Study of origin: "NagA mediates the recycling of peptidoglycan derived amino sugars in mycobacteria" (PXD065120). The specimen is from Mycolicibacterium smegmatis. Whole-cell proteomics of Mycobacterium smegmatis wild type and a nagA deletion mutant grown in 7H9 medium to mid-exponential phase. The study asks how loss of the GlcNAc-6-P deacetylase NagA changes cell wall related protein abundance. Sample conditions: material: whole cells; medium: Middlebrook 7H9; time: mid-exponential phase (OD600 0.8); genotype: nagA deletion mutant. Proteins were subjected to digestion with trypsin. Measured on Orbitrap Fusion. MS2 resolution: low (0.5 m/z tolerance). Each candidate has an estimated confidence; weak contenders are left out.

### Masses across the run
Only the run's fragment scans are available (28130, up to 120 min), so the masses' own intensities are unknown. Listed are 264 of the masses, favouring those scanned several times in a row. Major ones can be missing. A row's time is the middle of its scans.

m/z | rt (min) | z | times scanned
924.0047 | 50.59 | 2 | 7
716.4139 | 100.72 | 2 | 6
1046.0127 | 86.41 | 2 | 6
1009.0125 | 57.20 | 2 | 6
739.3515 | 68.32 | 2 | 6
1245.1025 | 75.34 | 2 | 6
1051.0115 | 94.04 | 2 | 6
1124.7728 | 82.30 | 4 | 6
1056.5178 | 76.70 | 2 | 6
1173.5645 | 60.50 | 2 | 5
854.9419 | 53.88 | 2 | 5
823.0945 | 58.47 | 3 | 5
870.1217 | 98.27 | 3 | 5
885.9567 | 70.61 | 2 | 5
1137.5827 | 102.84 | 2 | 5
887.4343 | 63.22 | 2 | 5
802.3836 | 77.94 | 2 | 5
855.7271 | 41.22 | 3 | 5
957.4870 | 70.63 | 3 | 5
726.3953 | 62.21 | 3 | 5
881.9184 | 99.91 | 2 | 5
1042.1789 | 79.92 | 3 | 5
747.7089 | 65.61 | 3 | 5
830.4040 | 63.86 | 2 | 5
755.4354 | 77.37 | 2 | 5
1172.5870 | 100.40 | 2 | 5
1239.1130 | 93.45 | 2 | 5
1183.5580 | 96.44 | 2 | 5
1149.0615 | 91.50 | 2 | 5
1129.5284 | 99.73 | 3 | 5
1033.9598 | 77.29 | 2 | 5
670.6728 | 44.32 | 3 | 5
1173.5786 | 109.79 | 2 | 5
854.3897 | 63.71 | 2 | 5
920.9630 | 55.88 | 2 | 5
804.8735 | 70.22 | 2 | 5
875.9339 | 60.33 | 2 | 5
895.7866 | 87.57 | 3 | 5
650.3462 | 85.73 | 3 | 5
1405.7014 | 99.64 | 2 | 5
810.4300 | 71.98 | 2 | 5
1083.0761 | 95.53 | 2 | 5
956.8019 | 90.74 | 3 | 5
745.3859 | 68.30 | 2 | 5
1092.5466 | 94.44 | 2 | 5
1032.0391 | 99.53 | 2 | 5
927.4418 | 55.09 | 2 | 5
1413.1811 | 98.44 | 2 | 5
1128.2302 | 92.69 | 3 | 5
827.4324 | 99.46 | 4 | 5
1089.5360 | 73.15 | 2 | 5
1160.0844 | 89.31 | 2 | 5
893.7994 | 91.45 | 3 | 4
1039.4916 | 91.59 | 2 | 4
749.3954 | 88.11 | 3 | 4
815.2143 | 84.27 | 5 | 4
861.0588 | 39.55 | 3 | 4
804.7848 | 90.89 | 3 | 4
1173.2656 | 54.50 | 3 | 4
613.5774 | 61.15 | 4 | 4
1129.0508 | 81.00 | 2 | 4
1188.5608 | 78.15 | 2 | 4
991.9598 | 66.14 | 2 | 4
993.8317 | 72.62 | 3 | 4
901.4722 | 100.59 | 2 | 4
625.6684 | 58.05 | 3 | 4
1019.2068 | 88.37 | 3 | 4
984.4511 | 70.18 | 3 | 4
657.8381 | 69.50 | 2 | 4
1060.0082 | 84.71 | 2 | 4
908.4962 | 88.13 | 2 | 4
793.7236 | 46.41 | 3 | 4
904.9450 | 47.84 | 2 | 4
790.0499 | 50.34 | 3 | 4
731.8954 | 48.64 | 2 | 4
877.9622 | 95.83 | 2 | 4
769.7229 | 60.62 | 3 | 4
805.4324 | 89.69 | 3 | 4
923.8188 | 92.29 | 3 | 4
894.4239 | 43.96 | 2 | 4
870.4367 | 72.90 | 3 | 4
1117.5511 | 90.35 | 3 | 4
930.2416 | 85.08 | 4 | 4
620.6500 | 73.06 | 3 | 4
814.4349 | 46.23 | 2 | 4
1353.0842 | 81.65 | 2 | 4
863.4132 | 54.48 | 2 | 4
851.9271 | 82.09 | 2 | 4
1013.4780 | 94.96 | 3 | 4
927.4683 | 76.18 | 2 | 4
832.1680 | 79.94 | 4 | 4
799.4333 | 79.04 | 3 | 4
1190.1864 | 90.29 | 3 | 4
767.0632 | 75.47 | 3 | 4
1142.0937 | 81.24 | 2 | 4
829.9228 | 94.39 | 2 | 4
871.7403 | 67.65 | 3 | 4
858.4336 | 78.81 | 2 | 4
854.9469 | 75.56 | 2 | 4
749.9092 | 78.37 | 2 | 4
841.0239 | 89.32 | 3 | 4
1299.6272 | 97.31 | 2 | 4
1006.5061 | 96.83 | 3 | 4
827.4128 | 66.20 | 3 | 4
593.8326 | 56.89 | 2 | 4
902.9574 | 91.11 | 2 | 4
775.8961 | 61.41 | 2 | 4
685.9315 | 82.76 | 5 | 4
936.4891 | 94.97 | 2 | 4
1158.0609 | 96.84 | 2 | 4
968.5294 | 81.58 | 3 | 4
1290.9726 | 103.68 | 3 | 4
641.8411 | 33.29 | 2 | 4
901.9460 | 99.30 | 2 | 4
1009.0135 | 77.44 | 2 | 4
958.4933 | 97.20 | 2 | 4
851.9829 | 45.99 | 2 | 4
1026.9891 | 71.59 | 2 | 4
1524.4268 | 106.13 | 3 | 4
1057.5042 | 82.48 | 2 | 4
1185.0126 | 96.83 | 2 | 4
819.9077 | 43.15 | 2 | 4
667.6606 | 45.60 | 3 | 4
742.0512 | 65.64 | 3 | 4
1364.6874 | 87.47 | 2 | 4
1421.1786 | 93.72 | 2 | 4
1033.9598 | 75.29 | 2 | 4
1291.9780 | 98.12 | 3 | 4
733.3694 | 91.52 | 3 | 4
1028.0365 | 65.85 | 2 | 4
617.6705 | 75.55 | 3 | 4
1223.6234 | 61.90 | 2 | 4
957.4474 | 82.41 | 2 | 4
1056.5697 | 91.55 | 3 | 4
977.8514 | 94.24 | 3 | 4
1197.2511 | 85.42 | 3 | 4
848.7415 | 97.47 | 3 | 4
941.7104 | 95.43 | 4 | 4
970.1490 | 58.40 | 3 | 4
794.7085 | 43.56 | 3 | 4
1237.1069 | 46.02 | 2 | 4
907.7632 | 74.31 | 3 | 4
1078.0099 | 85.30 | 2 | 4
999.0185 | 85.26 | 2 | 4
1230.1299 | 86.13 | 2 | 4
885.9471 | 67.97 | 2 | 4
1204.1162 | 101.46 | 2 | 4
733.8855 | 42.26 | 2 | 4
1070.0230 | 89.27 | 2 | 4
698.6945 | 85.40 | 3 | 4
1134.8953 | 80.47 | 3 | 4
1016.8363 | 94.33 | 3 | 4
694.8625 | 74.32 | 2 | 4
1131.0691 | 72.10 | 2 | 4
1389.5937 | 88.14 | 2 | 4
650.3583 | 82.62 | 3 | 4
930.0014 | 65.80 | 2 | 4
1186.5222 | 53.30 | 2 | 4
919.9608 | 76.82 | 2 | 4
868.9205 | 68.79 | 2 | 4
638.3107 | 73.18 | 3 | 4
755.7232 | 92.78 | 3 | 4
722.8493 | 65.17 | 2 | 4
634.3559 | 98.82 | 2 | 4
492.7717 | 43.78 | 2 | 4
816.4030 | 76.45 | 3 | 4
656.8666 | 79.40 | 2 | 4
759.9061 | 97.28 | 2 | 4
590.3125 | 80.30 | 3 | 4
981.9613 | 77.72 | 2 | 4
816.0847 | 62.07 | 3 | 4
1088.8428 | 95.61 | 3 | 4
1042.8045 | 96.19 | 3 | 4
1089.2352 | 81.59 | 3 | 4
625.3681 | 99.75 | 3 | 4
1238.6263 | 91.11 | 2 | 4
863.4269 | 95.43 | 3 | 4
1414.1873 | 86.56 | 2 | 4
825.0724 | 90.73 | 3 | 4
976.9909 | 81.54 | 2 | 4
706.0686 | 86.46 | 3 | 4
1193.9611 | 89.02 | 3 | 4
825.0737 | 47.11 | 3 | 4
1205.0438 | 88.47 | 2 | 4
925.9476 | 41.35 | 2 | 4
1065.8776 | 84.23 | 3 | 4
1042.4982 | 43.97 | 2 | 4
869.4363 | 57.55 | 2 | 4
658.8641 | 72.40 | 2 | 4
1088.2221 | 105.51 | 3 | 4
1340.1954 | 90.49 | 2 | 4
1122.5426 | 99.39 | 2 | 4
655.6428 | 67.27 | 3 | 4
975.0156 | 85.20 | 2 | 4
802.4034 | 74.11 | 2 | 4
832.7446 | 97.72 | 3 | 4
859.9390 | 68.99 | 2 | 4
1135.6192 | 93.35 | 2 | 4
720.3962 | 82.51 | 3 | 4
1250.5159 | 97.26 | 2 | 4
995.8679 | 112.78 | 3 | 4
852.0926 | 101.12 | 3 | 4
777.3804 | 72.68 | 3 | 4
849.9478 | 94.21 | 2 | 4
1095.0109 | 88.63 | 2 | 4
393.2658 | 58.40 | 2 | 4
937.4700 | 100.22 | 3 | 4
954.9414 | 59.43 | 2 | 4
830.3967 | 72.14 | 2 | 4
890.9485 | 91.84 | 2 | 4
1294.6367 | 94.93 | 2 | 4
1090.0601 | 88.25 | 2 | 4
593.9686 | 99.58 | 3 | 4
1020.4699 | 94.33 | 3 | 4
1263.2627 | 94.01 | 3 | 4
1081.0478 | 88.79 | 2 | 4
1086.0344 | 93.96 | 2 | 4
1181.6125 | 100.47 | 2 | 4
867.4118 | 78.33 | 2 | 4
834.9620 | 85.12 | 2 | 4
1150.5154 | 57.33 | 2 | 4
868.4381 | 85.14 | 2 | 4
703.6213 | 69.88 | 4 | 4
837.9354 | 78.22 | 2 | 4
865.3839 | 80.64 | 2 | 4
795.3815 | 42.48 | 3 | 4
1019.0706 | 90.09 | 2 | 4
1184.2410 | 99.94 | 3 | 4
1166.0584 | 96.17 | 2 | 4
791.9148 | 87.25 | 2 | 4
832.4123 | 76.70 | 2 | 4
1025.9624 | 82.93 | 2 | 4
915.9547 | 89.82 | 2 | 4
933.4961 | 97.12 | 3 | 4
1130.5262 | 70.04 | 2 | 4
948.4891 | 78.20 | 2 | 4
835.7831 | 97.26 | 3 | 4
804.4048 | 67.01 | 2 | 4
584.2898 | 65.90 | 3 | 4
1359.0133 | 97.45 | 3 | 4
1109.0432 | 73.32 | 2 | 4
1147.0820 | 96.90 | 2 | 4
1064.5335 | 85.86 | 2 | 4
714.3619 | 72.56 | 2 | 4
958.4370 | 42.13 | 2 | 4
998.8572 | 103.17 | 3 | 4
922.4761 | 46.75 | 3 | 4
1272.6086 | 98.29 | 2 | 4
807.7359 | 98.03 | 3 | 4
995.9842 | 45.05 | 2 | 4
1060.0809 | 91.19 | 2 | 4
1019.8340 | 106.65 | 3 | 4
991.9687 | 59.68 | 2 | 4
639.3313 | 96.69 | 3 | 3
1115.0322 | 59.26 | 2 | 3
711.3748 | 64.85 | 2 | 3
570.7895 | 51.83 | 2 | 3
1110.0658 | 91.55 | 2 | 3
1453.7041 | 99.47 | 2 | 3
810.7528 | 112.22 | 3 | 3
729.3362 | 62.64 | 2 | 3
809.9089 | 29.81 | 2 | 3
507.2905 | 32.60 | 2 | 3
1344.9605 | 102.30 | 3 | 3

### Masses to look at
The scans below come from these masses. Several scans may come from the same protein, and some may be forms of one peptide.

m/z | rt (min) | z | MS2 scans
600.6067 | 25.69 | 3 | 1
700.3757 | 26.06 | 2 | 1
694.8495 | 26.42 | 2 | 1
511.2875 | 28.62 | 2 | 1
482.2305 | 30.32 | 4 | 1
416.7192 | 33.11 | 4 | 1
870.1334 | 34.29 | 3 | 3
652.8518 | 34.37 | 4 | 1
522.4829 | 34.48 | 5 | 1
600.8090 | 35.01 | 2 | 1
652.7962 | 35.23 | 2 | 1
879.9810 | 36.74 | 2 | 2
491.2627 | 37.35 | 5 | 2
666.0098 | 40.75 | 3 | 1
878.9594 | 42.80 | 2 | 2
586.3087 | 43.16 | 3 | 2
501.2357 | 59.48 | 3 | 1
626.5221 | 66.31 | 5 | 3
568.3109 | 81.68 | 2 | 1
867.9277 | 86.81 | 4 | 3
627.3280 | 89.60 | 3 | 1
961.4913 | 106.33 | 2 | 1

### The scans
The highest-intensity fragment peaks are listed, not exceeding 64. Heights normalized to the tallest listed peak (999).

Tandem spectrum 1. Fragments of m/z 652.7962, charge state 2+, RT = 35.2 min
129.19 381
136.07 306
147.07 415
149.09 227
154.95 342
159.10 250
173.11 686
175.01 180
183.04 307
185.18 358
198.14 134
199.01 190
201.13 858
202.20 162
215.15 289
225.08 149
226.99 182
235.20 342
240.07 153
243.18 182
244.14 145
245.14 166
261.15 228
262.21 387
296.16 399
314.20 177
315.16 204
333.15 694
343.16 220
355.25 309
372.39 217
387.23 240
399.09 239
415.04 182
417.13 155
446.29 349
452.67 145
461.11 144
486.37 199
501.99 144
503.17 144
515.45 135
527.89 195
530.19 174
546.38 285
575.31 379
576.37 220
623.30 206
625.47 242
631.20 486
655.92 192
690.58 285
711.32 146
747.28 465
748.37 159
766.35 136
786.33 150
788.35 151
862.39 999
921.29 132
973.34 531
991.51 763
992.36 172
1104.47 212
Labelled peaks: y1 147.07, y2 262.21, y3 333.15, y4 446.29, y5 575.31, y7 747.28, y8 862.39, y9 991.51, y10 1104.47, b2 201.13, b3 314.20, y1-18 129.19, y2-17 245.14, y3-18 315.16, b2-18 183.04, b3-18 296.16, a2 173.11, a5 530.19, y7 13C 748.37, y9 13C 992.36
Best hit: EALEDGDELADK (99%)

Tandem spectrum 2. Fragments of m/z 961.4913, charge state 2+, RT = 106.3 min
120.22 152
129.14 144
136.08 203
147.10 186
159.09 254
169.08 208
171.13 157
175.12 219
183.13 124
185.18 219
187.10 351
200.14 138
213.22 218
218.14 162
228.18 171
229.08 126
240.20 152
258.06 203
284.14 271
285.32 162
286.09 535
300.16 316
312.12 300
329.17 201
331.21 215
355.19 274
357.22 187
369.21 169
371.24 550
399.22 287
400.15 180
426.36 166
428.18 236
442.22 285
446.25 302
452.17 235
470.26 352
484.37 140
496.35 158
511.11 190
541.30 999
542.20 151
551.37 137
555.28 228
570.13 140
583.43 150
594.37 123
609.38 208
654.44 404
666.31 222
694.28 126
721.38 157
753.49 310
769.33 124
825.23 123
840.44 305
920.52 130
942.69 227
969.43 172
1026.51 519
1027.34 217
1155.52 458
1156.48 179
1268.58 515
Labelled peaks: y1 147.10, y2 218.14, y3 331.21, y4 446.25, y5 609.38, y6 666.31, y7 753.49, y8 840.44, y9 969.43, y10 1026.51, y11 1155.52, y12 1268.58, b2 187.10, b3 286.09, b4 399.22, b5 470.26, b6 541.30, b7 654.44, y1-18 129.14, y2-18 200.14, b2-18 169.08, b5-18 452.17, a2 159.09, a3 258.06, a4 371.24, a5 442.22, immonium Y 136.08, b6 13C 542.20, y10 13C 1027.34, y11 13C 1156.48
Best hit: DAVLAALLEGESSGYDLAK (99%)

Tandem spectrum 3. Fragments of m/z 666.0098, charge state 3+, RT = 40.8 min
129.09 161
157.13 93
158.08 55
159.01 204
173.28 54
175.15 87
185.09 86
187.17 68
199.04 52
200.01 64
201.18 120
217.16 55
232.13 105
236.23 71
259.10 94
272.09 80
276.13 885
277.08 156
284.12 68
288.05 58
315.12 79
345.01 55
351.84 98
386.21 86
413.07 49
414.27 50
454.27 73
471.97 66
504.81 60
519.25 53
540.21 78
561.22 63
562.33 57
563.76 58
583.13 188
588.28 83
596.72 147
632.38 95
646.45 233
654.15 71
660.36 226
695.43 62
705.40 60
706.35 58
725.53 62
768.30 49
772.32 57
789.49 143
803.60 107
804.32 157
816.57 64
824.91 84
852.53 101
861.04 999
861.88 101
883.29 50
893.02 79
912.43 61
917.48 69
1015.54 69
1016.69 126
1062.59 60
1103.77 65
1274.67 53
Labelled peaks: y1 175.15, y2 276.13, y4 519.25, y5 705.40, y6 804.32, y7 917.48, b3 315.12, b4^2 236.23, b8^2 504.81, b10^2 596.72, b11^2 646.45, b13^2 803.60, b14^2 861.04, y1-18 157.13, y2-17 259.10, b4-17 454.27, b11-17 1274.67, a1 129.09, b10-17^2 or b10-18^2 588.28, p-18^3 660.36, immonium W 159.01
Best hit: RTGRPYYNAIVWQDTR (99%)

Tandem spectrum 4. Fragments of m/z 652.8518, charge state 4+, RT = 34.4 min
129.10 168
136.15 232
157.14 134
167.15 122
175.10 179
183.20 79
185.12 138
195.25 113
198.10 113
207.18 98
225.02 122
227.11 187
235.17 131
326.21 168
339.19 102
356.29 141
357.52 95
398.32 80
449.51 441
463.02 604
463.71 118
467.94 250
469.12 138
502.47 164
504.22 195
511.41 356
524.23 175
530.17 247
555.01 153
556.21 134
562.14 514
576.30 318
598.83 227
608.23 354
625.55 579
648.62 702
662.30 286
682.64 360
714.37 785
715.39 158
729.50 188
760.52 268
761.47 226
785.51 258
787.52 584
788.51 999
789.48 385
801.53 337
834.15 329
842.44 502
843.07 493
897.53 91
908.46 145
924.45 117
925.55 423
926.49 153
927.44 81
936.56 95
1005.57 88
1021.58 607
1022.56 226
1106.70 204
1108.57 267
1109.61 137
Labelled peaks: y1 175.10, y7 787.52, y8 924.45, y9 1021.58, y9^2 511.41, y10 1108.57, y10^2 555.01, y13^2 729.50, y15^2 842.44, y15^3 562.14, y17^3 662.30, b4 398.32, b7 788.51, b8 925.55, b10^2 576.30, b12^2 682.64, y1-18 157.14, b9-17 1005.57, a1 129.10, a7 760.52, a8 897.53, b6 or b11^2 625.55, p-18^4 648.62, immonium Y 136.15, b7 13C 789.48, b8 13C 926.49, y10 13C 1109.61
Best hit: RLAGVQYHPEVLHSPHGQQVLSR (99%)

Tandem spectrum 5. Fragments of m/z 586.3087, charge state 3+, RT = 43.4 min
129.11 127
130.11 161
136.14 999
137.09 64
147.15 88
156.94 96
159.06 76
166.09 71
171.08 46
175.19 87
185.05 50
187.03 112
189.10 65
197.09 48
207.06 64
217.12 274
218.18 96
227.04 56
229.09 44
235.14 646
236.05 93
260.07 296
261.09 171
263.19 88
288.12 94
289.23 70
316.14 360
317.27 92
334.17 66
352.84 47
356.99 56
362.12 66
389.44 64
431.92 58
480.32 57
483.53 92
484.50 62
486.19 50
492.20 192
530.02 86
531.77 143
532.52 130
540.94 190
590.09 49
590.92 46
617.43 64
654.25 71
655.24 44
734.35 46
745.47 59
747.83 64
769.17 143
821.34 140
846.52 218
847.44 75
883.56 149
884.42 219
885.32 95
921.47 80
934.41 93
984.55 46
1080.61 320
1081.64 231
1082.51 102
Labelled peaks: y1 147.15, y3 389.44, y5 617.43, y7 745.47, y8 846.52, y9^2 492.20, y10 1080.61, y10^2 540.94, y14^2 747.83, b2 263.19, y1-18 129.11, y1-17 130.11, y9-18^2 483.53, y10-18^2 531.77, a2 235.14, y2 or y4^2 260.07, immonium Y 136.14, y8 13C 847.44, y10 13C 1081.64
Best hit: VYSEVVPHTAGVEEIK (99%)

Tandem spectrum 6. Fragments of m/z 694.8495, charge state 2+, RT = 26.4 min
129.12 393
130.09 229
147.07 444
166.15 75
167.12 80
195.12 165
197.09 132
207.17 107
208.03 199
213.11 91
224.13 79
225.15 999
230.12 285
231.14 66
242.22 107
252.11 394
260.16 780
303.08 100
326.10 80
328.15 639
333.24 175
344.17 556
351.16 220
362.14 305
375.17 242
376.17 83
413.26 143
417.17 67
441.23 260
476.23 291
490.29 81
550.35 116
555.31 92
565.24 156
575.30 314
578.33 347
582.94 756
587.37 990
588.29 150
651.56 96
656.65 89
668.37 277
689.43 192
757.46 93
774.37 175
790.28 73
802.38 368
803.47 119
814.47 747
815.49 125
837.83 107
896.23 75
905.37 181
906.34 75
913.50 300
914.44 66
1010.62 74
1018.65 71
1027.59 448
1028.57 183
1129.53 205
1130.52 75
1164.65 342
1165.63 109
Labelled peaks: y1 147.07, y2 260.16, y3 375.17, y4 490.29, y5 587.37, y7 757.46, y8 814.47, y9 913.50, y10 1027.59, y11 1164.65, y11^2 582.94, y12^2 651.56, b2 225.15, b3 362.14, b4 476.23, b5 575.30, b7 689.43, b8 802.38, b11 1129.53, b11^2 565.24, y1-18 129.12, y2-18 242.22, y10-17 1010.62, b2-18 207.17, b3-18 344.17, a2 197.09, y3 13C 376.17, y5 13C 588.29, b8 13C 803.47, y8 13C 815.49, y9 13C 914.44, y10 13C 1028.57, b11 13C 1130.52, y11 13C 1165.63
Best hit: SHHNVGGLPDDLK (99%)

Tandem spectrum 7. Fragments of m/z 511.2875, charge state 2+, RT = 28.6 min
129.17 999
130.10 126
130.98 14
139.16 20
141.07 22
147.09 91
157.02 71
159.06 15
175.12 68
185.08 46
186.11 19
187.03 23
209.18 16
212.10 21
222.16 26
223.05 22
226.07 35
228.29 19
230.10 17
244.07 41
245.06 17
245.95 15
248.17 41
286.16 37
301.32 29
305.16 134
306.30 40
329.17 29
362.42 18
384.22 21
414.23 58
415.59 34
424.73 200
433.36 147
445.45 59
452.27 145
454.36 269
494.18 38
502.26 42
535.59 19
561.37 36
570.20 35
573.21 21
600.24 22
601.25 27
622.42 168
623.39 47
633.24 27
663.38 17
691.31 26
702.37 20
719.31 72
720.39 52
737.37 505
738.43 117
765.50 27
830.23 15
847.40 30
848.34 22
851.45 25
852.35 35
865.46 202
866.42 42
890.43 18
Labelled peaks: y1 147.09, y6 702.37, y7 865.46, b5 691.31, a1 129.17, b3 or y7^2 433.36, y7 13C 866.42
Best hit: RYLEEAIK (65%)

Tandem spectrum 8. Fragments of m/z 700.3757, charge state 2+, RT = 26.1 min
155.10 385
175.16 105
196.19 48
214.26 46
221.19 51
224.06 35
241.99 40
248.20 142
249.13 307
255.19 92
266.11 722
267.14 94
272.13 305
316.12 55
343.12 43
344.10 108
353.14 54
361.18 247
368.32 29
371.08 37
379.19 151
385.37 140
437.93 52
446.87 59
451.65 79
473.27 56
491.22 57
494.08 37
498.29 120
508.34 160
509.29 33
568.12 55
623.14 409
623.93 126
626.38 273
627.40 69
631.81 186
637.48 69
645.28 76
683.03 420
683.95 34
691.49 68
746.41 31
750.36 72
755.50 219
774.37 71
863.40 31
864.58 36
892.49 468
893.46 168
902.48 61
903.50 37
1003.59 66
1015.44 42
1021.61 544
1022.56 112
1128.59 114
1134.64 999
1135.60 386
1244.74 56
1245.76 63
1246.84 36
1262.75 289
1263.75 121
Labelled peaks: y1 175.16, y2 272.13, y3 385.37, y4 498.29, y5 626.38, y6 755.50, y7 892.49, y7^2 446.87, y8 1021.61, y9 1134.64, y9^2 568.12, y10 1262.75, y10^2 631.81, b2 266.11, b3 379.19, b4 508.34, b5 645.28, b6 774.37, b7 902.48, b8 1015.44, b9 1128.59, y2-17 255.19, y3-17 368.32, y8-18 1003.59, y10-18 1244.74, y10-17 1245.76, b2-18 248.20, b2-17 249.13, b3-18 361.18, b4-17 491.22, a6 746.41, p-18^2 691.49, b4 13C 509.29, y7 13C 893.46, b7 13C 903.50, y8 13C 1022.56, y9 13C 1135.60, y10-17 13C 1246.84, y10 13C 1263.75
Best hit: HQLEHEQILPR (99%)

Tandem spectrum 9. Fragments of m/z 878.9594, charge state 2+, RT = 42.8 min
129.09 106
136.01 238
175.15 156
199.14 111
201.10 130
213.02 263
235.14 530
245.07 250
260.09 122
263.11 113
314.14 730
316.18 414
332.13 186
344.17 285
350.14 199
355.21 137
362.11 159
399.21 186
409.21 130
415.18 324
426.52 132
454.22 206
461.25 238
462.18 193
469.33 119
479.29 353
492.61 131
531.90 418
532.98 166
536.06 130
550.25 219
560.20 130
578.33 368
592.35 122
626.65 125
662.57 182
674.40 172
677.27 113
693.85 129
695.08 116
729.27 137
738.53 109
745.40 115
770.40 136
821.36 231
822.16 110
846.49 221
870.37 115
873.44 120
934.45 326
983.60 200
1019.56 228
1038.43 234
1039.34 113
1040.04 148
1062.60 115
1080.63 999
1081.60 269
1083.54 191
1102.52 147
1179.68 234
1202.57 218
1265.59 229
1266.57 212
The same neutral mass as scan 5, at another charge. Shared peaks include that scan's b2, y7, y8 and y10.
Labelled peaks: y2 260.09, y6 674.40, y7 745.40, y8 846.49, y9 983.60, y10 1080.63, y11 1179.68, b2 263.11, b3 350.14, b4 479.29, b5 578.33, b6 677.27, b10 1083.54, y1-18 129.09, y10-18 1062.60, y10-18^2 531.90, b2-18 245.07, b3-18 332.13, b4-18 461.25, a2 235.14, a5 550.25, immonium Y 136.01, y10 13C 1081.60
Best hit: VYSEVVPHTAGVEEIK (99%)

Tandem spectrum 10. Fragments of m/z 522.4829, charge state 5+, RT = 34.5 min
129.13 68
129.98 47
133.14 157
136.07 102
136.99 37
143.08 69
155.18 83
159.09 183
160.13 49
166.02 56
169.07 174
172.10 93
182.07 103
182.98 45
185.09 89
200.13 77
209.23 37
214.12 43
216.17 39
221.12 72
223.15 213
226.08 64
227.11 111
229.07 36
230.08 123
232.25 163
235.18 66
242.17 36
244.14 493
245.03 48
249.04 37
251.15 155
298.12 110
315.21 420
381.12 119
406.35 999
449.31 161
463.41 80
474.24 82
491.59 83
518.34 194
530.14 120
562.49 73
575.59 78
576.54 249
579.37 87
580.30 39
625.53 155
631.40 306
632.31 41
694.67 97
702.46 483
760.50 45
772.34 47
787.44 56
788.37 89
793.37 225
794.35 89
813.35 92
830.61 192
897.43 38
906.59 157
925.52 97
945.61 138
The same neutral mass as scan 4, at another charge and at about the same time. The peaks in common include that scan's b7, b8, b10^2 and y7.
Labelled peaks: y4 474.24, y7 787.44, b7 788.37, b8 925.52, b8^2 463.41, b10^2 576.54, y2-18 244.14, y8-18 906.59, a1 129.13, a2 242.17, immonium Y 136.07
Best hit: RLAGVQYHPEVLHSPHGQQVLSR (98%)

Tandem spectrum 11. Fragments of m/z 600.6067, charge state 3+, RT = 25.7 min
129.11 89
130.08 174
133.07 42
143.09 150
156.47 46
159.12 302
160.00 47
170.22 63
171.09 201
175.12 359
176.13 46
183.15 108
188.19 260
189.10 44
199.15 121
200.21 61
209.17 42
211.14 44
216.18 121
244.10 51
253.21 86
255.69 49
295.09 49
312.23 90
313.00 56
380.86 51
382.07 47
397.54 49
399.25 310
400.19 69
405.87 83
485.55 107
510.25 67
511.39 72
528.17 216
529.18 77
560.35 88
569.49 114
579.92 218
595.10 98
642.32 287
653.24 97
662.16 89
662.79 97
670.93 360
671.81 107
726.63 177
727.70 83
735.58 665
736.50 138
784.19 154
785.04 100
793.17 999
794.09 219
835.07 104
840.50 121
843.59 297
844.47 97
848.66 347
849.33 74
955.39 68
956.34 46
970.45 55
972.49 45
Labelled peaks: y1 175.12, y2 312.23, y3 399.25, y4 528.17, y5 642.32, y10^2 670.93, y11^2 735.58, y12^2 793.17, y13^2 843.59, b2 216.18, b8 972.49, b9^2 579.92, y2-17 295.09, y4-18 510.25, b2-17 199.15, b8-17 955.39, a2 188.19, immonium W 159.12, y3 13C 400.19, y4 13C 529.18, b8-17 13C 956.34
Best hit: NTDELRENWNESHR (99%)

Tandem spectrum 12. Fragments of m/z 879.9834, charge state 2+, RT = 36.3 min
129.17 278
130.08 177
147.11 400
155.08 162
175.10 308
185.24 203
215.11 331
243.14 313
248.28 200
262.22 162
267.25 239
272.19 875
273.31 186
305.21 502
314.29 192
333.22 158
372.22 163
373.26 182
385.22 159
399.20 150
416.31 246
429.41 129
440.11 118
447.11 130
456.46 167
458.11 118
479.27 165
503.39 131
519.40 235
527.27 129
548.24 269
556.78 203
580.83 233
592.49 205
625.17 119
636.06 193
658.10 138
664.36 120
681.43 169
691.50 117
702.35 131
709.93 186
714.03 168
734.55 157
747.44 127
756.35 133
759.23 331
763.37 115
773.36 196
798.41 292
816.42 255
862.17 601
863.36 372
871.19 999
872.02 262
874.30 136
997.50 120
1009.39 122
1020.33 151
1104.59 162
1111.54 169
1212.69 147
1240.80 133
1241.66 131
Labelled peaks: y1 147.11, y2 248.28, y3 305.21, y5 519.40, y10^2 580.83, y14^2 759.23, b2 243.14, b3 314.29, b4 385.22, b10 1111.54, b11 1240.80, y1-18 129.17, a2 215.11, a11 1212.69, p-18^2 871.19, b11 13C 1241.66
Best hit: LEAAVDRDKLETLGTK (99%)

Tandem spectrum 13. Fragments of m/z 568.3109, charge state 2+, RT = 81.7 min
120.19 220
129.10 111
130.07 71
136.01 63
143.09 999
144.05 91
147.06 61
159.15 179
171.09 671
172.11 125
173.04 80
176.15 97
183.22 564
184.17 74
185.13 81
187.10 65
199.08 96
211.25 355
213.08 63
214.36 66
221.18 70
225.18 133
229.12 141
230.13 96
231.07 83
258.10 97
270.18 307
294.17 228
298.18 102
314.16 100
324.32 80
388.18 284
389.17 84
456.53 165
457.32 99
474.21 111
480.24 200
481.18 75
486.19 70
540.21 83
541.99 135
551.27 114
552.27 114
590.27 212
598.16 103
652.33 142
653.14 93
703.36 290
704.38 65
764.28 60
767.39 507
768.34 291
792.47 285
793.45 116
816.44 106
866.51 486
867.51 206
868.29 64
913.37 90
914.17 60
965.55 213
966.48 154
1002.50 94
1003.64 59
Labelled peaks: y1 147.06, y2 294.17, y3 480.24, y4 551.27, y5 652.33, y6 767.39, y7 866.51, y8 965.55, b2 171.09, b3 270.18, y1-18 129.10, a2 143.09, immonium F 120.19, immonium W 159.15, y3 13C 481.18, y6 13C 768.34, y7 13C 867.51, y8 13C 966.48
Best hit: GIVVDTAWFK (99%)

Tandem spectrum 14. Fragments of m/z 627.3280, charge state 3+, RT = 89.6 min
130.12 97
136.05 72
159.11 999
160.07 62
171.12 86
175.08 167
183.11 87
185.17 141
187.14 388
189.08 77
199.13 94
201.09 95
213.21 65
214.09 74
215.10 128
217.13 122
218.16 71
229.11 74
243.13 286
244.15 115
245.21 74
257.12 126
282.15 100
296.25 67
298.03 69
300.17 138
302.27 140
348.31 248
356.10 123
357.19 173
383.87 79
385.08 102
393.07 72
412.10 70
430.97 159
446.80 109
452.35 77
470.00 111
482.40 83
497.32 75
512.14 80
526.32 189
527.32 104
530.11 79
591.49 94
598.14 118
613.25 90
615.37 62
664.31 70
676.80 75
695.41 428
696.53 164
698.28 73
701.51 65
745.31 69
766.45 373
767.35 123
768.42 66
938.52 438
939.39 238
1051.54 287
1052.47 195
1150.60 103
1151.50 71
Labelled peaks: y1 175.08, y5 497.32, y7 695.41, y7^2 348.31, y8 766.45, y10 938.52, y10^2 470.00, y11 1051.54, y11^2 526.32, y12 1150.60, b2 187.14, b3 300.17, b4 357.19, y2-17 229.11, b3-18 282.15, a2 159.11, y7 13C 696.53, y8 13C 767.35, y10 13C 939.39, y11 13C 1052.47, y12 13C 1151.50
Best hit: SVLGMLEVLGDAPTGHGAR (99%)

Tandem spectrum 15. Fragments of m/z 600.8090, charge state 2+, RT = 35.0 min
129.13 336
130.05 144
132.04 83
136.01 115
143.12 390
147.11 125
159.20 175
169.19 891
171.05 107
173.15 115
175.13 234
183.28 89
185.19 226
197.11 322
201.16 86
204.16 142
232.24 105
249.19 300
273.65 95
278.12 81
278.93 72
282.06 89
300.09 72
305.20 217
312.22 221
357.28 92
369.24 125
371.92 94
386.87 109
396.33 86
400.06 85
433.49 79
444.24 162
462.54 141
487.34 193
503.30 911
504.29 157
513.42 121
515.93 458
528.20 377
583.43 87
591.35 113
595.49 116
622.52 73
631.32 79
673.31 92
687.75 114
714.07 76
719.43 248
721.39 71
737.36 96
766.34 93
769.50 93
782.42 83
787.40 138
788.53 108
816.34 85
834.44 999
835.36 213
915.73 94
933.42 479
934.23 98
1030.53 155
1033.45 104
Labelled peaks: y1 147.11, y2 204.16, y3 305.20, y5 503.30, y7 719.43, y8 834.44, y9 933.42, y10 1030.53, y10^2 515.93, b2 171.05, b6 583.43, y1-18 129.13, a2 143.12, y5 13C 504.29, y8 13C 835.36, y9 13C 934.23
Best hit: GLPVDTDPTTGK (99%)

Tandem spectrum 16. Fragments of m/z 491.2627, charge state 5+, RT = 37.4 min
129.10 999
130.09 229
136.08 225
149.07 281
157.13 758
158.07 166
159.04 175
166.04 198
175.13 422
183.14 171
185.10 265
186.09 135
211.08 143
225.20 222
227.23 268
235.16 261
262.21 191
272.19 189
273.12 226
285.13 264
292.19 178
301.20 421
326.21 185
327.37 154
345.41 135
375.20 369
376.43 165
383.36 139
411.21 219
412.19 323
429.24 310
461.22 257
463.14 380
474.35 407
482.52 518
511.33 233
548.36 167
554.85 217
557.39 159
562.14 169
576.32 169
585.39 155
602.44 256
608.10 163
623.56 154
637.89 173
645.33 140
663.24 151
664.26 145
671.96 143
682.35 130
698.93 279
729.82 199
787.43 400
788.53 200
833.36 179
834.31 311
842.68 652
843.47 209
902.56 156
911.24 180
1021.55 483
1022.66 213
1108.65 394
Compared with scan 4, this peptide measures about 156.10 Da lighter. The peaks in common include that scan's y1, y7, y9, y9^2, y10, y10^2 and y15^2.
Labelled peaks: y1 175.13, y2 262.21, y3 375.20, y4 474.35, y5 602.44, y7 787.43, y9 1021.55, y9^2 511.33, y10 1108.65, y10^2 554.85, y11^2 623.56, y15^2 842.68, y16^2 911.24, b2 185.10, y5-17 585.39, a2 or y1-18 157.13, b15^2 or y15-18^2 833.36, immonium Y 136.08, y7 13C 788.53, y9 13C 1022.66
Best hit: LAGVQYHPEVLHSPHGQQVLSR (99%)

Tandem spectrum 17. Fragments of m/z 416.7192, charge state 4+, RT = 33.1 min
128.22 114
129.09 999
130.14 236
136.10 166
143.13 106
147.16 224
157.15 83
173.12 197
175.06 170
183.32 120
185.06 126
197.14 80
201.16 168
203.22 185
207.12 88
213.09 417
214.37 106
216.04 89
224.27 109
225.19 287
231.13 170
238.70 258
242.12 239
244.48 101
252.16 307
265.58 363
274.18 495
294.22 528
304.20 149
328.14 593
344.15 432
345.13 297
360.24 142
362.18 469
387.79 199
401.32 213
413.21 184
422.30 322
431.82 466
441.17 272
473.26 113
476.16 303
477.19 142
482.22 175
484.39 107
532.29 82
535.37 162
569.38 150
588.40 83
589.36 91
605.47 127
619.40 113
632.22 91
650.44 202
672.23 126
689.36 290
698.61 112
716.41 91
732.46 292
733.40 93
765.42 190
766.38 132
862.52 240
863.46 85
Compared with scan 6, the neutral mass is about 275.16 Da heavier. The peaks in common include that scan's b2, b3, b4, b7 and y1. Moved by the same mass: that scan's y2 to 535.37 (y4 here), y3 to 650.44 (y5 here), y4 to 765.42 (y6 here), y5 to 862.52 (y7 here).
Labelled peaks: y1 147.16, y2 294.22, y3 422.30, y4 535.37, y5 650.44, y6 765.42, y7 862.52, y7^2 431.82, b2 225.19, b3 362.18, b4 476.16, b4^2 238.70, b7 689.36, y1-18 129.09, b2-18 207.12, b3-18 344.15, a2 197.14, y7 13C 863.46
Best hit: SHHNVGGLPDDLKFK (99%)

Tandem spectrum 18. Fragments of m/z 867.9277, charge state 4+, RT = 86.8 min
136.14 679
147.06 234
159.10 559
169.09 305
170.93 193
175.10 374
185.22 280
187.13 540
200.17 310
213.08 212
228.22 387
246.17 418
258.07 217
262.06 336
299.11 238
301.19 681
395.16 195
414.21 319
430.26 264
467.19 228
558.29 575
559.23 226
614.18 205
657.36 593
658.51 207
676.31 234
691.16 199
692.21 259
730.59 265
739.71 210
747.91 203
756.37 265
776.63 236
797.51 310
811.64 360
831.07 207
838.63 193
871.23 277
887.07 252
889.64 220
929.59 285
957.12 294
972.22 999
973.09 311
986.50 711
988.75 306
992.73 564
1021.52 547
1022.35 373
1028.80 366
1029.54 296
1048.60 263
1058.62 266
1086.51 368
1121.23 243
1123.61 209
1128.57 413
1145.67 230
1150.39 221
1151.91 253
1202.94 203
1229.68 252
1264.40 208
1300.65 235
Labelled peaks: y1 175.10, y2 246.17, y4 430.26, y5 558.29, y6 657.36, y7 756.37, y9 986.50, y21^2 1028.80, b2 187.13, b3 301.19, b4 414.21, b23^2 1048.60, y2-18 228.22, y24-18^2 1145.67, b2-18 169.09, b5-18 467.19, b12-18 1086.51, a2 159.10, immonium Y 136.14, y5 13C 559.23, y6 13C 658.51
Best hit: SVNLASVASAFGGGGHPHAAGYSATGSADDVVQALAR (90%)

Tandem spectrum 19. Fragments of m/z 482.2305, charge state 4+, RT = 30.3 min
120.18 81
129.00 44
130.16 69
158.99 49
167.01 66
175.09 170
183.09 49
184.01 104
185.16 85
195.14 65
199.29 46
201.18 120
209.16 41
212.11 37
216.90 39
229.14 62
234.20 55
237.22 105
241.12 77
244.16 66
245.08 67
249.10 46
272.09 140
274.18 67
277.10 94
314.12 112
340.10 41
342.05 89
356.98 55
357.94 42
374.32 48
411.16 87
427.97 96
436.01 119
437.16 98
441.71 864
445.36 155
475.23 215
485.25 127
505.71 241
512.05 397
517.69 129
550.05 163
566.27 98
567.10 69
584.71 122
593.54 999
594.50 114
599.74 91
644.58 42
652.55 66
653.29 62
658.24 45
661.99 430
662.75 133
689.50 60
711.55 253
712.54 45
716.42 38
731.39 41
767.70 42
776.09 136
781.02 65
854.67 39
Labelled peaks: y1 175.09, y2 274.18, y3 411.16, y4 512.05, y6 854.67, y6^2 427.97, y7^2 485.25, y8^2 550.05, y9^2 593.54, y10^2 661.99, y10^3 441.71, y11^2 711.55, y12^2 776.09, y12^3 517.69, b2 229.14, b2-17 212.11, a2 201.18, immonium F 120.18, immonium W 158.99
Best hit: NNFEVHSEDRWTHVR (99%)

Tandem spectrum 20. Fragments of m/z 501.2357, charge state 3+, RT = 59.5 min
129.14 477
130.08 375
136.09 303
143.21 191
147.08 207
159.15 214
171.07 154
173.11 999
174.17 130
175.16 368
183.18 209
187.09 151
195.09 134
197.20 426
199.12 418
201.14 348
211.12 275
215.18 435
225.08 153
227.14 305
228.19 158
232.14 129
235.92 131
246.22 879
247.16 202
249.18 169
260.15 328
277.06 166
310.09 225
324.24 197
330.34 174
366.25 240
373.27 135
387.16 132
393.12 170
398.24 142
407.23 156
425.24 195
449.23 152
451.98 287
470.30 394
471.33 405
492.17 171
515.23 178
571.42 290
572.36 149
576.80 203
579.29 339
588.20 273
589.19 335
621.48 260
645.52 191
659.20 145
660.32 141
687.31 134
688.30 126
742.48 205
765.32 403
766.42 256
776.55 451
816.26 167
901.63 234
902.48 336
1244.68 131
Labelled peaks: y1 175.16, y3 393.12, y3^2 197.20, y4 492.17, y5 579.29, y6 765.32, y7 902.48, y7^2 451.98, y11^2 687.31, y10-18^2 621.48, b2-18 225.08, a2 215.18, immonium W 159.15, y6 13C 766.42
Best hit: EIEPMHWSVSMR (99%)

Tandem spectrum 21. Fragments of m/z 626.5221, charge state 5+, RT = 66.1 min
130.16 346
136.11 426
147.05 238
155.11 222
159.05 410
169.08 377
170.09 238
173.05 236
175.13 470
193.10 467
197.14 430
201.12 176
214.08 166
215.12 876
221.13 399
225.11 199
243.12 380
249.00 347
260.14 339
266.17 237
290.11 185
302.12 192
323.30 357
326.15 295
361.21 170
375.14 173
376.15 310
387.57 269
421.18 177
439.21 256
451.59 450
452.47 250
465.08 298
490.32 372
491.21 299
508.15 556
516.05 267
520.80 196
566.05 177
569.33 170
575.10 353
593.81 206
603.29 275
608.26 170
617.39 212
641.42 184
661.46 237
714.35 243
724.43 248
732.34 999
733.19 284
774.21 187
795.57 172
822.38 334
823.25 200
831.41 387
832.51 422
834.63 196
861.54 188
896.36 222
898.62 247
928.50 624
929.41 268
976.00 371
Against scan 8, the neutral mass is about 1728.84 Da heavier. Shared peaks include scan 8's b2, b6 and y1.
Labelled peaks: y1 175.13, y3 490.32, y4 603.29, y4^2 302.12, y5 732.34, y6 831.41, y7 928.50, b2 266.17, b5^2 323.30, b6 774.21, b14^2 861.54, b16^2 976.00, y5-18 714.35, b3-18 361.21, b4 or b8^2 508.15, immonium W 159.05, y5 13C 733.19, y7 13C 929.41
Best hit: HQLEHEQILPRPGWVEHNPVEIWER (99%)

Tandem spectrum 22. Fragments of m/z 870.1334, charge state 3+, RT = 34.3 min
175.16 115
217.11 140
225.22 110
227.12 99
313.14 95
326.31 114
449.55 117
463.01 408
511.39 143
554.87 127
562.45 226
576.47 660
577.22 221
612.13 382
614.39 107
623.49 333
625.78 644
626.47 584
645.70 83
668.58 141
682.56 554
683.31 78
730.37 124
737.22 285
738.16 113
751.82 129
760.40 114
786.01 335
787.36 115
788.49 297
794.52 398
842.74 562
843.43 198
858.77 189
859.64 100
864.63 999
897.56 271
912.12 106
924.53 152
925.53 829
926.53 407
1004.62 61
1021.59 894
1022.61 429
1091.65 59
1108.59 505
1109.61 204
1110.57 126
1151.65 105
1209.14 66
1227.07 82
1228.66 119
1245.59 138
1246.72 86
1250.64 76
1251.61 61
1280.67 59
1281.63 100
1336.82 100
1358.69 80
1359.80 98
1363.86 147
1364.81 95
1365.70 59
Same neutral mass as scan 10, in a different charge state and at about the same time. The peaks in common include scan 10's b7, b8, b10^2 and y7.
Labelled peaks: y1 175.16, y6 730.37, y7 787.36, y8 924.53, y9 1021.59, y9^2 511.39, y10 1108.59, y10^2 554.87, y11 1245.59, y11^2 623.49, y12 1358.69, y15^2 842.74, y22^2 1227.07, b7 788.49, b8 925.53, b10 1151.65, b10^2 576.47, b11 1250.64, b11^2 625.78, b12 1363.86, b12^2 682.56, b15^2 843.43, y10-17 1091.65, y11-17 1228.66, y11-18^2 614.39, a8 897.56, b6^2 or a3 313.14, b15^3 or y15^3 562.45, b8 13C 926.53, y10 13C 1109.61, y11 13C 1246.72, b11 13C 1251.61, b12 13C 1364.81
Best hit: RLAGVQYHPEVLHSPHGQQVLSR (99%)

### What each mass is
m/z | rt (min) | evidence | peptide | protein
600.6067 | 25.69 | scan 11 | NTDELRENWNESHR | glpK
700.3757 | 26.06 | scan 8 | HQLEHEQILPR | glpK
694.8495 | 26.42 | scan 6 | SHHNVGGLPDDLK | guaA
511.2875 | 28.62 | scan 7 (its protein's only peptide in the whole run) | RYLEEAIK (uncertain) | Amidohydrolase 2 (I7FZ73), if the peptide is right (rests on one peptide)
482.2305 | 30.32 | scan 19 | NNFEVHSEDRWTHVR | alc
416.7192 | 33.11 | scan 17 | SHHNVGGLPDDLKFK | guaA
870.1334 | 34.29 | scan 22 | RLAGVQYHPEVLHSPHGQQVLSR | guaA
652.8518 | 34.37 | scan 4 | RLAGVQYHPEVLHSPHGQQVLSR | guaA
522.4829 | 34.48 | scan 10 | RLAGVQYHPEVLHSPHGQQVLSR | guaA
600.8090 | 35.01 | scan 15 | GLPVDTDPTTGK | topoN
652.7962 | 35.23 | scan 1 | EALEDGDELADK | Hemerythrin HHE cation binding region (I7GAB3)
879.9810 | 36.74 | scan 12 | LEAAVDRDKLETLGTK | Hemerythrin HHE cation binding region (I7GAB3)
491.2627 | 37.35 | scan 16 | LAGVQYHPEVLHSPHGQQVLSR | guaA
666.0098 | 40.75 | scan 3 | RTGRPYYNAIVWQDTR | glpK
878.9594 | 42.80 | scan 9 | VYSEVVPHTAGVEEIK | guaA
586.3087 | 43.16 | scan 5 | VYSEVVPHTAGVEEIK | guaA
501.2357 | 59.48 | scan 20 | EIEPMHWSVSMR | DHH family protein (A0QVM9)
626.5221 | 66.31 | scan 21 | HQLEHEQILPRPGWVEHNPVEIWER | glpK
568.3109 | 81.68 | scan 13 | GIVVDTAWFK | alc
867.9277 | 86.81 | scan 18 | SVNLASVASAFGGGGHPHAAGYSATGSADDVVQALAR | DHH family protein (A0QVM9)
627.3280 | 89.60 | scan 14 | SVLGMLEVLGDAPTGHGAR | Hemerythrin HHE cation binding region (I7GAB3)
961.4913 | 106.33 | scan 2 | DAVLAALLEGESSGYDLAK | PadR-like family transcriptional regulator (I7FVB3)

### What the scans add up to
- Scans 1, 12 and 14: 3 peptides of Hemerythrin HHE cation binding region (MSMEI_6051, I7GAB3). These scans cover residues 13-31, 63-74 and 125-140 of its 194 residues.
- Scans 3, 8, 11 and 21: 4 peptides of Glycerol kinase (glpK, I7FVN6). These scans cover residues 30-54, 91-106 and 461-474 of its 505 residues.
- Scans 4, 5, 6, 9, 10, 16, 17 and 22: 5 peptides of GMP synthase [glutamine-hydrolyzing] (guaA, A0QSV0). These scans cover residues 31-46, 164-186 and 351-365 of its 520 residues.
- Scans 13 and 19: 2 peptides of Probable allantoicase (alc, I7FL39). These scans cover residues 85-94 and 138-152 of its 320 residues.
- Scans 18 and 20: 2 peptides of DHH family protein (MSMEG_2630, A0QVM9). These scans cover residues 287-298 and 301-337 of its 340 residues.